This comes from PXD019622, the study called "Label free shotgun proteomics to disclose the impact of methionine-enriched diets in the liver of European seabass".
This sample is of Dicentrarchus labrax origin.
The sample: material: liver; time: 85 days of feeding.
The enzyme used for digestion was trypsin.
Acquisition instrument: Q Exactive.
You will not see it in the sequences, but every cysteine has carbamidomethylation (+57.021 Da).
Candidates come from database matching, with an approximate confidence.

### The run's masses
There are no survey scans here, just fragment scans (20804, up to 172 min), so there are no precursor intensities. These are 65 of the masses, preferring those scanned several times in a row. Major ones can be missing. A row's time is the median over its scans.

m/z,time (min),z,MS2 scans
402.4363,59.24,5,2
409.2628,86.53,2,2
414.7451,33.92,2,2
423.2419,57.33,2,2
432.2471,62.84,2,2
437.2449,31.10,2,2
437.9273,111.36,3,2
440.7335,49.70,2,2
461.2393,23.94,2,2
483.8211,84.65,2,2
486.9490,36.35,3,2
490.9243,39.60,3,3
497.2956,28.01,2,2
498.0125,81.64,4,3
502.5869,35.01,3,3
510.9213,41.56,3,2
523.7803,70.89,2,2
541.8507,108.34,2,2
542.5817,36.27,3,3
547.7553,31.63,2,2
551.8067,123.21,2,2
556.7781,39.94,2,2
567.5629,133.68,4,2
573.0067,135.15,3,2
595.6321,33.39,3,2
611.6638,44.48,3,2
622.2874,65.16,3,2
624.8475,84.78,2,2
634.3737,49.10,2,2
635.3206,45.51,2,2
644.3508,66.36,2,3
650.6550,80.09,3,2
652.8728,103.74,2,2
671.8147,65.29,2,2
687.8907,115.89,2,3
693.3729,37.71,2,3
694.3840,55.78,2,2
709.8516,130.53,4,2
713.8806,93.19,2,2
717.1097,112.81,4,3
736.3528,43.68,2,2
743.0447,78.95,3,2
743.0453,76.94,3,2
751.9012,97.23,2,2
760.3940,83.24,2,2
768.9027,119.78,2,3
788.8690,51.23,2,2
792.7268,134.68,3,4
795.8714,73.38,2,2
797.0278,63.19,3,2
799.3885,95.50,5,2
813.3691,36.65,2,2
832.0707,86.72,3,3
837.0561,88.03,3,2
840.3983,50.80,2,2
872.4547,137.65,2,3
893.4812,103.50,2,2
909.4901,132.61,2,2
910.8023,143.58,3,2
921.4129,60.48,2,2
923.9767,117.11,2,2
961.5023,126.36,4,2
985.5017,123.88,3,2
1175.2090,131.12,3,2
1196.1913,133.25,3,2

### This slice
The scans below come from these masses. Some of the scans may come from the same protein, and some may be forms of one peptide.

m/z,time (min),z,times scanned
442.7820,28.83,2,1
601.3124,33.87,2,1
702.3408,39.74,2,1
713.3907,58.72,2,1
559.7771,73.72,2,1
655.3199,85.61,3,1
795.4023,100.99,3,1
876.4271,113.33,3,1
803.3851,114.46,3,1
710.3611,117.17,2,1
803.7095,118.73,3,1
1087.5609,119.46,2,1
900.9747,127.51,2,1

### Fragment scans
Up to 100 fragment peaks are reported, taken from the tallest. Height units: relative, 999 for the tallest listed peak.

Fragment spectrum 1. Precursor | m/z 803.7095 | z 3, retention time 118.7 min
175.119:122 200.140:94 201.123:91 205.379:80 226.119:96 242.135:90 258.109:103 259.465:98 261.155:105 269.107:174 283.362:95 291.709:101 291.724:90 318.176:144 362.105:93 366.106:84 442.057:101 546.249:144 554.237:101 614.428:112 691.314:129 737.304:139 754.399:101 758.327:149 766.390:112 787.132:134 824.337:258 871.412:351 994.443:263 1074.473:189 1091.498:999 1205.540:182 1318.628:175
Fragment matches:
- 261.155: y2
- 318.176: y3
- 737.304: y6
- 824.337: y7
- 994.443: y9
- 269.107: b2
- 554.237: b5
- 758.327: b7
- 871.412: b8
- 1091.498: b10
- 546.249: b10++
- 1205.540: b11
- 1318.628: b12
- 1074.473: b10-NH3
- 201.123: LS internal
First choice: MHGIN(+0.98)GFLYGNLPGLSMCQGNK
Confidence in the match: very likely
Could also be: nothing close
From: Hephaestin (cp, A0A8C4EHH6)

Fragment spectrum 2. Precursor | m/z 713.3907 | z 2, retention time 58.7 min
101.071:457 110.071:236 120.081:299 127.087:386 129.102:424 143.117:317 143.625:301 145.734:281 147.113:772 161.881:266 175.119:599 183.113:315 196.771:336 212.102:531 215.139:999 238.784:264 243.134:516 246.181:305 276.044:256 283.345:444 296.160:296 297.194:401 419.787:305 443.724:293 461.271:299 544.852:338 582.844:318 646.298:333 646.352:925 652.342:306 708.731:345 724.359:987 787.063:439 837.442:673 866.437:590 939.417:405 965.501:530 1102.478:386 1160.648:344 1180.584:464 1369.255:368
Fragment matches:
- 147.113: y1
- 246.181: y2
- 461.271: y4
- 724.359: b6
- 837.442: b7
- 965.501: b8
- 1180.584: b10
- 129.102: y1-H2O
- 101.071: imm(Q)
First choice: (-17.03)-QREVVELQSQVK
Confidence in the match: very likely
Could also be: nothing close
From: a variant or close relative of Spectrin beta chain (LOC127373463, A0A8C4HQD9)

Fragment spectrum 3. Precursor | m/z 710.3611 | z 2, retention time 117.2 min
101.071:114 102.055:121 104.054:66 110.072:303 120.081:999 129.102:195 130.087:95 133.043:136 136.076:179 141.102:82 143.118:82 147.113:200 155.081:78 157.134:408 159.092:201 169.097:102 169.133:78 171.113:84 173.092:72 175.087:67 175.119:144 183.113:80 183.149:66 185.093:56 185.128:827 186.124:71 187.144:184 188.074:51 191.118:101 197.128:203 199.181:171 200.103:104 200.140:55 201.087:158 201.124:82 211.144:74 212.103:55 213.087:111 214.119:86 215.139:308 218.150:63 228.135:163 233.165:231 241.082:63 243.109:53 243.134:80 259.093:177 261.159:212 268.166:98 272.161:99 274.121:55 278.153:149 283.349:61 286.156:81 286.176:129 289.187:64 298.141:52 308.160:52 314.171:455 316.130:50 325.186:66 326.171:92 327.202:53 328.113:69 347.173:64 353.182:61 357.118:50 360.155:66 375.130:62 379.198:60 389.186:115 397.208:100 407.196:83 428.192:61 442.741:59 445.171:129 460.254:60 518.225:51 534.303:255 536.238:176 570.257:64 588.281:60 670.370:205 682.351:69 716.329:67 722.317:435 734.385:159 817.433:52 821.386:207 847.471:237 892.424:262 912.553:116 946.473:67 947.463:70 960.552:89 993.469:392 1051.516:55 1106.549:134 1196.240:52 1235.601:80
Fragment matches:
- 147.113: y1
- 278.153: y2
- 407.196: y3
- 536.238: y4
- 722.317: y5
- 821.386: y6
- 892.424: y7
- 993.469: y8
- 1106.549: y9
- 1235.601: y10
- 185.128: b2
- 314.171: b3
- 129.102: y1-H2O
- 130.087: y1-NH3
- 389.186: y3-H2O
- 518.225: y4-H2O
- 157.134: a2
- 286.176: a3
- 272.161: TAV internal
- 445.171: WEE internal
- 102.055: imm(E)
- 104.054: imm(M)
- 159.092: imm(W)
First choice: LAEITAVWEEMK
Confidence in the match: near certain
Could also be: nothing close
From: a variant or close relative of Spectrin beta chain (LOC127373463, A0A8C4HQD9)

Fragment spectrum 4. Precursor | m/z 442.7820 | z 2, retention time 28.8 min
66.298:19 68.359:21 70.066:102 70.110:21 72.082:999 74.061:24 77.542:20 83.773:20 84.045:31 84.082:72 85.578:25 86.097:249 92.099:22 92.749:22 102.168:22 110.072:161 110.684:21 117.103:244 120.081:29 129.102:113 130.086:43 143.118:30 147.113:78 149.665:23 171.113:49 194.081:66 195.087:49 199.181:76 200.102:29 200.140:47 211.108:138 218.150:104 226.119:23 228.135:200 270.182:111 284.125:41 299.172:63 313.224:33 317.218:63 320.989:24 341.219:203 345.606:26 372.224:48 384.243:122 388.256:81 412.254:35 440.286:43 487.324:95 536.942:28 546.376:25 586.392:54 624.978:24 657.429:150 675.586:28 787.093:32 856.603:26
Fragment matches:
- 147.113: y1
- 218.150: y2
- 317.218: y3
- 388.256: y4
- 487.324: y5
- 586.392: y6
- 657.429: y7
- 228.135: b2
- 299.172: b3
- 129.102: y1-H2O
- 130.086: y1-NH3
- 211.108: b2-NH3
- 200.140: a2
- 143.118: AV-CO internal
- 171.113: AV internal
- 200.102: QA internal
- 270.182: AVV internal
- 341.219: AVVA internal
- 72.082: imm(V)
- 84.045: imm(Q-NH3)
- 84.082: imm(K-NH3)
First choice: VQAVVAVAK
Confidence in the match: near certain
Could also be: nothing close
From: Spectrin beta chain (LOC127373463, A0A8C4HQD9)

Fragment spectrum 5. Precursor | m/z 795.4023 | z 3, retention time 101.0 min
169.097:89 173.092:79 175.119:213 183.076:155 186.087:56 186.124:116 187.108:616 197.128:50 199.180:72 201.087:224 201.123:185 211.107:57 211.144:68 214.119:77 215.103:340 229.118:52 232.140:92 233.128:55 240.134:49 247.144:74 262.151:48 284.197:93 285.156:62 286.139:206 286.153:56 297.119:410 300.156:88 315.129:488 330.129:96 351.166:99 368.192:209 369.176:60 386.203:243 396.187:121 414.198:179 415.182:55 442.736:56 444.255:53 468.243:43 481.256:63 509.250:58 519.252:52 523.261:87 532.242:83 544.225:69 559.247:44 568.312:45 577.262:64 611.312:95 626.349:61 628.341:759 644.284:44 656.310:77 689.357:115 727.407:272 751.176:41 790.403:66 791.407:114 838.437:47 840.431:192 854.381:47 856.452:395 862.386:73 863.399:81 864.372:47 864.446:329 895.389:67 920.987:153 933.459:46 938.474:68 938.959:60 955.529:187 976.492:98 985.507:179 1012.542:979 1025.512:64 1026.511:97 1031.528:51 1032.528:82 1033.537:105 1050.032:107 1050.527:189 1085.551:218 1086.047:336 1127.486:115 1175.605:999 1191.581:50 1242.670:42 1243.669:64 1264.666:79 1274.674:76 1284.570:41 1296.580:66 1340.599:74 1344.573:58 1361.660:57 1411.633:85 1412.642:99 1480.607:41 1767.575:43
Fragment matches:
- 175.119: y1
- 262.151: y2
- 519.252: y4
- 656.310: y5
- 840.431: y7
- 1264.666: y11
- 864.446: y15++
- 920.987: y16++
- 985.507: y17++
- 1050.032: y18++
- 1085.551: y19++
- 215.103: b2
- 286.139: b3
- 415.182: b4
- 544.225: b5
- 1050.527: y9-H2O
- 187.108: a2
- 300.156: VAE internal
- 330.129: AEE internal
- 1086.047: y19++ iso1
First choice: DVAEEIGSYRPVIDALHEQSR
Confidence in the match: near certain
Could also be: nothing close
From: Spectrin beta chain (LOC127373463, A0A8C4HQD9)

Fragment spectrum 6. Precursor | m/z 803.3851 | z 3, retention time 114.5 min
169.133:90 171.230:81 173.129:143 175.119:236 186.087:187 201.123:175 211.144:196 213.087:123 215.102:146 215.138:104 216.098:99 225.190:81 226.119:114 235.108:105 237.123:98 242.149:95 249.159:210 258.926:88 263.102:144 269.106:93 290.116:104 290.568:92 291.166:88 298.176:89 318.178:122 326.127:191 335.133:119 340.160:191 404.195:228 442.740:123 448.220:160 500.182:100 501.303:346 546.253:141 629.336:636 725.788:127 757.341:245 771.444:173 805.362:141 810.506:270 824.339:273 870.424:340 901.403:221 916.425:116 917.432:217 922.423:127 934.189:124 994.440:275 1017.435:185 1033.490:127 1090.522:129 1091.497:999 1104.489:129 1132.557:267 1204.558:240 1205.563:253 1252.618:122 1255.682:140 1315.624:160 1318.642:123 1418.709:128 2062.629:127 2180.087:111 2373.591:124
Against scan 1, the neutral mass is about 0.97 Da lighter. Shared peaks include scan 1's b2, y3, y7 and y9. Moved by the same mass: that scan's b7 to 757.341, b8 to 870.424, b10 to 1090.522, b11 to 1204.558.
Fragment matches:
- 318.178: y3
- 824.339: y7
- 994.440: y9
- 1091.497: y10
- 546.253: y10++
- 1318.642: y12
- 269.106: b2
- 326.127: b3
- 757.341: b7
- 870.424: b8
- 1033.490: b9
- 1090.522: b10
- 1204.558: b11
- 335.133: YGN internal
- 448.220: LYGN internal
- 1205.563: b11 iso1
First choice: MHGINGFLYGNLPGLSMCQGNK
Confidence in the match: near certain
Could also be: nothing close
From: Hephaestin (cp, A0A8C4EHH6)

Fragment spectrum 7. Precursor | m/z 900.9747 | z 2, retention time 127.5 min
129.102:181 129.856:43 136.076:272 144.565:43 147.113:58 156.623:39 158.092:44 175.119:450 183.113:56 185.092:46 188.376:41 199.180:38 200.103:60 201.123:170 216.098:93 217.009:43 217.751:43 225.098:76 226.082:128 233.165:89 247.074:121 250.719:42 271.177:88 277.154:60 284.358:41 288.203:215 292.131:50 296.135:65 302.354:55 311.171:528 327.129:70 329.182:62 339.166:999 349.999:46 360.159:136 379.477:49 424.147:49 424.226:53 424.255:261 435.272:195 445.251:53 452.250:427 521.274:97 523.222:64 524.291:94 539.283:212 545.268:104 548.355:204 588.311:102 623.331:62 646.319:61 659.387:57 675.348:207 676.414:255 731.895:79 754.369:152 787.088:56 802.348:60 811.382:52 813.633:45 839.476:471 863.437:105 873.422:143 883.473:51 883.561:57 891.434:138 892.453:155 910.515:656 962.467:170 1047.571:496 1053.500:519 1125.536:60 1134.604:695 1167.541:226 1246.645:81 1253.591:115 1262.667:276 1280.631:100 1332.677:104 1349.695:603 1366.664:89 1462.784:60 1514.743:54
Fragment matches:
- 175.119: y1
- 288.203: y2
- 435.272: y3
- 548.355: y4
- 676.414: y5
- 839.476: y6
- 910.515: y7
- 1047.571: y8
- 524.291: y8++
- 1134.604: y9
- 1262.667: y10
- 1349.695: y11
- 675.348: y11++
- 1462.784: y12
- 731.895: y12++
- 226.082: b2
- 339.166: b3
- 452.250: b4
- 539.283: b5
- 754.369: b7
- 891.434: b8
- 962.467: b9
- 1125.536: b10
- 1253.591: b11
- 1366.664: b12
- 158.092: y1-NH3
- 271.177: y2-NH3
- 659.387: y5-NH3
- 1332.677: y11-NH3
- 521.274: b5-H2O
- 873.422: b8-H2O
- 311.171: a3
- 424.255: a4
- 863.437: a8
- 892.453: precursor-NH3++
- 183.113: LS-H2O internal
- 201.123: LS internal
- 216.098: SQ internal
- 225.098: SH internal
- 292.131: YQ internal
- 296.135: SHA internal
- 329.182: LSQ internal
- 136.076: imm(Y)
First choice: (-17.03)-QNLLSQSHAYQLFLR
Confidence in the match: near certain
Could also be: nothing close
From: Spectrin beta chain (LOC127373463, A0A8C4HQD9)

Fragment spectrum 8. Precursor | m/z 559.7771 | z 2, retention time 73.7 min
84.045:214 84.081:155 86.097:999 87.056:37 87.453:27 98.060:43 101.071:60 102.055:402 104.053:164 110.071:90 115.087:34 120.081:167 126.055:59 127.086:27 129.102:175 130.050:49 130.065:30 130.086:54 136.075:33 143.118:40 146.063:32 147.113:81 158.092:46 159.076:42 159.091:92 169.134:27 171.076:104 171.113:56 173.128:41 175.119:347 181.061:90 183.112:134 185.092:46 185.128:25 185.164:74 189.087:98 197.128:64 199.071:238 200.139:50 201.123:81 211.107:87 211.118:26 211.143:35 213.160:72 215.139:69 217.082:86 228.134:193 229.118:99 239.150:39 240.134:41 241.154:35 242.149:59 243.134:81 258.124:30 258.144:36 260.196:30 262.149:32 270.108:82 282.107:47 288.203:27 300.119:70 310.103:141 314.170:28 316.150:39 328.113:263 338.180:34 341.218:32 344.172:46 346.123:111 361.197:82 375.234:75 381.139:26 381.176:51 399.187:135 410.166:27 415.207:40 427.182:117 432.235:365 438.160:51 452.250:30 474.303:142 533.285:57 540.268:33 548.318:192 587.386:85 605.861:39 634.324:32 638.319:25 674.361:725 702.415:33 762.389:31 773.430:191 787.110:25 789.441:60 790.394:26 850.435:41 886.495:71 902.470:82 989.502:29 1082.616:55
Fragment matches:
- 175.119: y1
- 361.197: y2
- 432.235: y3
- 674.361: y5
- 773.430: y6
- 902.470: y7
- 989.502: y8
- 217.082: b2
- 346.123: b3
- 158.092: y1-NH3
- 344.172: y2-NH3
- 415.207: y3-NH3
- 199.071: b2-H2O
- 328.113: b3-H2O
- 427.182: b4-H2O
- 540.268: b5-H2O
- 102.055: a1
- 189.087: a2
- 185.164: VL-CO internal
- 201.123: EV-CO internal
- 211.107: EV-H2O internal
- 213.160: VL internal
- 215.139: LE-CO internal
- 229.118: EV internal
- 243.134: LE internal
- 258.124: AW internal
- 314.170: LEA internal
- 316.150: SEV internal
- 84.045: imm(E-H2O)
- 86.097: imm(L/I)
- 159.091: imm(W)
First choice: ESEVLEAWR
Confidence in the match: near certain
Could also be: nothing close
From: a variant or close relative of Spectrin beta chain (LOC127373463, A0A8C4HQD9)
Likely also present: LNLQKPVPSDIVISR/3 at m/z 560.33, with b2 228.134, y2 262.149, b3 341.218, y3 375.234, y4 474.303, y5 587.386, y6 702.415, y7 789.441, y8 886.495, y10 1082.616

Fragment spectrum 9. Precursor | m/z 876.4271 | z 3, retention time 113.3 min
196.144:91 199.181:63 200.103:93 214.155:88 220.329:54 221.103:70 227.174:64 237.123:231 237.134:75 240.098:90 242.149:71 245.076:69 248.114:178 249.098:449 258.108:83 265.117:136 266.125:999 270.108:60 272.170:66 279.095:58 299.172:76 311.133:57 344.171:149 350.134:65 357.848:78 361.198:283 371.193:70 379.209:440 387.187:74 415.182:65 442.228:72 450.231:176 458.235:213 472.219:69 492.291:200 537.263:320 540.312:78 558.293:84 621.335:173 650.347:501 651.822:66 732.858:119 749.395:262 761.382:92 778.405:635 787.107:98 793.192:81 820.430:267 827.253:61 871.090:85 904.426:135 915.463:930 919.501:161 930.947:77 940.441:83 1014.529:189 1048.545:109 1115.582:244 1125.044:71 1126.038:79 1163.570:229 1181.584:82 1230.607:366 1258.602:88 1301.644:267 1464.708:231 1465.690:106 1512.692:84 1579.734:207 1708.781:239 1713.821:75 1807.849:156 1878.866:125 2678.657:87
Fragment matches:
- 450.231: y4
- 537.263: y5
- 650.347: y6
- 778.405: y7
- 915.463: y8
- 458.235: y8++
- 1014.529: y9
- 1115.582: y10
- 558.293: y10++
- 1230.607: y11
- 1301.644: y12
- 1464.708: y13
- 732.858: y13++
- 1579.734: y14
- 1708.781: y15
- 1807.849: y16
- 904.426: y16++
- 1125.044: y20++
- 1181.584: y21++
- 266.125: b2
- 379.209: b3
- 492.291: b4
- 621.335: b5
- 749.395: b6
- 820.430: b7
- 919.501: b8
- 1048.545: b9
- 1163.570: b10
- 1512.692: b13
- 761.382: y7-NH3
- 930.947: y17-H2O++
- 248.114: b2-H2O
- 249.098: b2-NH3
- 361.198: b3-H2O
- 199.181: IL-CO internal
- 200.103: QA internal
- 214.155: QI-CO internal
- 227.174: IL internal
- 237.134: VH internal
- 240.098: EQ-H2O internal
- 242.149: QI internal
- 245.076: ED internal
- 258.108: EQ internal
- 279.095: DY internal
- 299.172: QAV internal
- 350.134: DYA internal
- 371.193: LEQ internal
- 387.187: ADTV internal
- 415.182: AVED internal
- 442.228: LEQA internal
First choice: HQILEQAVEDYADTVHQLSSTSR
Confidence in the match: near certain
Could also be: nothing close
From: Spectrin beta chain (LOC127373463, A0A8C4HQD9)

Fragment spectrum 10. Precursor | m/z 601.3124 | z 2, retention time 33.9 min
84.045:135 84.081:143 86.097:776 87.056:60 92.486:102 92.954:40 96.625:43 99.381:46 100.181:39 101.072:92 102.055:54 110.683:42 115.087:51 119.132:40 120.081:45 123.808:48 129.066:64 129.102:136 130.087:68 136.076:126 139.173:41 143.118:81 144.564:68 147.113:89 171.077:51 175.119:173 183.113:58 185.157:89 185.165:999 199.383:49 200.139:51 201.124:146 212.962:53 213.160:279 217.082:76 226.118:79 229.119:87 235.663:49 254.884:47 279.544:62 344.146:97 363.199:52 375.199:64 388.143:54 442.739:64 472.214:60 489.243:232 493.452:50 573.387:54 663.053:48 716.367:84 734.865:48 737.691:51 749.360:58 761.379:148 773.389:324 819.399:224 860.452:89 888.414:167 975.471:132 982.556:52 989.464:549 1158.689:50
Fragment matches:
- 175.119: y1
- 375.199: y3
- 489.243: y4
- 716.367: y6
- 773.389: y7
- 888.414: y8
- 989.464: y9
- 213.160: b2
- 472.214: y4-NH3
- 185.165: a2
- 183.113: VT-H2O internal
- 201.124: VT internal
- 217.082: TD internal
- 84.045: imm(E-H2O)
- 86.097: imm(L/I)
- 87.056: imm(N)
- 102.055: imm(E)
First choice: LVTDGNINAER
Confidence in the match: near certain
Could also be: nothing close
From: Spectrin beta chain (LOC127373463, A0A8C4HQD9)

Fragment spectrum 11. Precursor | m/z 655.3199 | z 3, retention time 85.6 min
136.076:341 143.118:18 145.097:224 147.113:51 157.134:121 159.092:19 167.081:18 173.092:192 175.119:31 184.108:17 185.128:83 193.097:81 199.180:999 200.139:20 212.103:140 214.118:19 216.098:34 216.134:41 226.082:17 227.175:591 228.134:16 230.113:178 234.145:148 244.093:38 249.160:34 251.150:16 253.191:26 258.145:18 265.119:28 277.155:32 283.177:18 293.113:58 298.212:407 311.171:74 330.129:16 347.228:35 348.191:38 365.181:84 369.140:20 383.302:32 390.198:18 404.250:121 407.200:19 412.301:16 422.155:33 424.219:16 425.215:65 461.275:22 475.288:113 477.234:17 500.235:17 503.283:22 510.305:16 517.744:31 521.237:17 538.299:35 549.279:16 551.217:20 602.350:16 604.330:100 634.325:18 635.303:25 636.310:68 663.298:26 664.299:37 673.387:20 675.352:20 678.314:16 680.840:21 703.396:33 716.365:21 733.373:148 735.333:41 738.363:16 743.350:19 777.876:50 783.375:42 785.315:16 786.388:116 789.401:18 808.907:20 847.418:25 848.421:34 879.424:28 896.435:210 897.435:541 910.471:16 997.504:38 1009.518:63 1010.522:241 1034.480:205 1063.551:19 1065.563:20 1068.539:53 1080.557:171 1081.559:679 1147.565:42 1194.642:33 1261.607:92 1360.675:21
Fragment matches:
- 175.119: y1
- 549.279: y4
- 636.310: y5
- 783.375: y6
- 1034.480: y8
- 517.744: y8++
- 1147.565: y9
- 1261.607: y10
- 1360.675: y11
- 680.840: y11++
- 786.388: y13++
- 896.435: y15++
- 173.092: b2
- 230.113: b3
- 777.876: y13-NH3++
- 212.103: b3-H2O
- 145.097: a2
- 311.171: PNV internal
- 425.215: PNVN internal
- 538.299: PNVNI internal
- 136.076: imm(Y)
- 159.092: imm(W)
First choice: TAGYPNVNIHNFSTSWR
Confidence in the match: near certain
Could also be: nothing close
From: Spectrin beta chain (LOC127373463, A0A8C4HQD9)

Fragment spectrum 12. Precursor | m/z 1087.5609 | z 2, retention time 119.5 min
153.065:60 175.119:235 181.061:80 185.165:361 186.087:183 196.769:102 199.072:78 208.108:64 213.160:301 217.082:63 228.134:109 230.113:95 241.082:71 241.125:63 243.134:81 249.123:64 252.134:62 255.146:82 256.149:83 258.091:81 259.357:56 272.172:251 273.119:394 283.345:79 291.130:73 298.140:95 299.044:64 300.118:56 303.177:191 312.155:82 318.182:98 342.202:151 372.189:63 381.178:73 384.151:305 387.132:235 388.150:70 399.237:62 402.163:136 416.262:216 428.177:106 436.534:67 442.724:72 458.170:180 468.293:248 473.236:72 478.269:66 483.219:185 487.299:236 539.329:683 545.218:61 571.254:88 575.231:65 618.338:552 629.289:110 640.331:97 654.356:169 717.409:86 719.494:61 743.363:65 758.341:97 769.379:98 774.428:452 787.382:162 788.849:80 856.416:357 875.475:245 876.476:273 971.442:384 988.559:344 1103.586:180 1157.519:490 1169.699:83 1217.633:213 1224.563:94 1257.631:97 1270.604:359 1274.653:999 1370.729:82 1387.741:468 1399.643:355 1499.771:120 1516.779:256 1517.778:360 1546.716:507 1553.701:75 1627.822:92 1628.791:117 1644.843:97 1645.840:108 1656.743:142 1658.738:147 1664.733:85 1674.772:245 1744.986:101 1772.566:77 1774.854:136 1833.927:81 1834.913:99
Fragment matches:
- 175.119: y1
- 303.177: y2
- 416.262: y3
- 487.299: y4
- 618.338: y5
- 717.409: y6
- 774.428: y7
- 875.475: y8
- 988.559: y9
- 1103.586: y10
- 1217.633: y11
- 1274.653: y12
- 1387.741: y13
- 1516.779: y14
- 1644.843: y15
- 213.160: b2
- 342.202: b3
- 787.382: b7
- 399.237: y3-NH3
- 1257.631: y12-NH3
- 1627.822: y15-NH3
- 640.331: b6-H2O
- 769.379: b7-H2O
- 185.165: a2
- 876.476: y8 iso1
- 1517.778: y14 iso1
- 1645.840: y15 iso1
First choice: VIESTQELGNDLTGVMALQR
Confidence in the match: near certain
Could also be: nothing close
From: a variant or close relative of Spectrin beta chain (LOC127373463, A0A8C4HQD9)

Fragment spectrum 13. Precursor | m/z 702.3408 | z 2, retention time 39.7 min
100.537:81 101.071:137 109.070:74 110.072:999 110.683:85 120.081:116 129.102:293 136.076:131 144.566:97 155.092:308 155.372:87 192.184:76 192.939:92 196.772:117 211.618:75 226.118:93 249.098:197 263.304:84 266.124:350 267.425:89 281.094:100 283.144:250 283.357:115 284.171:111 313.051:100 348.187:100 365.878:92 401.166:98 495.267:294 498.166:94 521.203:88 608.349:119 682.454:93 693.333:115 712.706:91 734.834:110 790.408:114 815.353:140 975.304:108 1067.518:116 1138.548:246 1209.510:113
Fragment matches:
- 348.187: y3
- 1067.518: y9
- 1138.548: y10
- 266.124: b2
- 815.353: b7
- 129.102: y1-H2O
- 249.098: b2-NH3
- 693.333: precursor-H2O++
- 101.071: imm(Q)
- 110.072: imm(H)
- 120.081: imm(F)
First choice: HQAFMAELQSNK
Confidence in the match: very likely
Could also be: nothing close
From: Spectrin beta chain (LOC127373463, A0A8C4HQD9)

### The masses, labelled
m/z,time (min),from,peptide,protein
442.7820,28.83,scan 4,VQAVVAVAK,Spectrin beta chain (A0A8C4HQD9)
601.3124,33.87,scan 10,LVTDGNINAER,Spectrin beta chain (A0A8C4HQD9)
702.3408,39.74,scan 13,HQAFMAELQSNK,Spectrin beta chain (A0A8C4HQD9)
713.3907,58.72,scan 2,(-17.03)-QREVVELQSQVK,a variant or close relative of Spectrin beta chain (A0A8C4HQD9)
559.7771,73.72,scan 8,ESEVLEAWR,a variant or close relative of Spectrin beta chain (A0A8C4HQD9)
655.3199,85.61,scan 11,TAGYPNVNIHNFSTSWR,Spectrin beta chain (A0A8C4HQD9)
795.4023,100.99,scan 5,DVAEEIGSYRPVIDALHEQSR,Spectrin beta chain (A0A8C4HQD9)
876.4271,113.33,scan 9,HQILEQAVEDYADTVHQLSSTSR,Spectrin beta chain (A0A8C4HQD9)
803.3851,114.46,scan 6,MHGINGFLYGNLPGLSMCQGNK,Hephaestin (A0A8C4EHH6)
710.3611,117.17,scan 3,LAEITAVWEEMK,a variant or close relative of Spectrin beta chain (A0A8C4HQD9)
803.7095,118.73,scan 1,MHGIN(+0.98)GFLYGNLPGLSMCQGNK,Hephaestin (A0A8C4EHH6)
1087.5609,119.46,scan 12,VIESTQELGNDLTGVMALQR,a variant or close relative of Spectrin beta chain (A0A8C4HQD9)
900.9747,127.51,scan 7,(-17.03)-QNLLSQSHAYQLFLR,Spectrin beta chain (A0A8C4HQD9)

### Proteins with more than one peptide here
- Scans 2, 3, 4, 5, 7, 8, 9, 10, 11, 12 and 13: 11 peptides of Spectrin beta chain (LOC127373463, A0A8C4HQD9) or of its close relatives.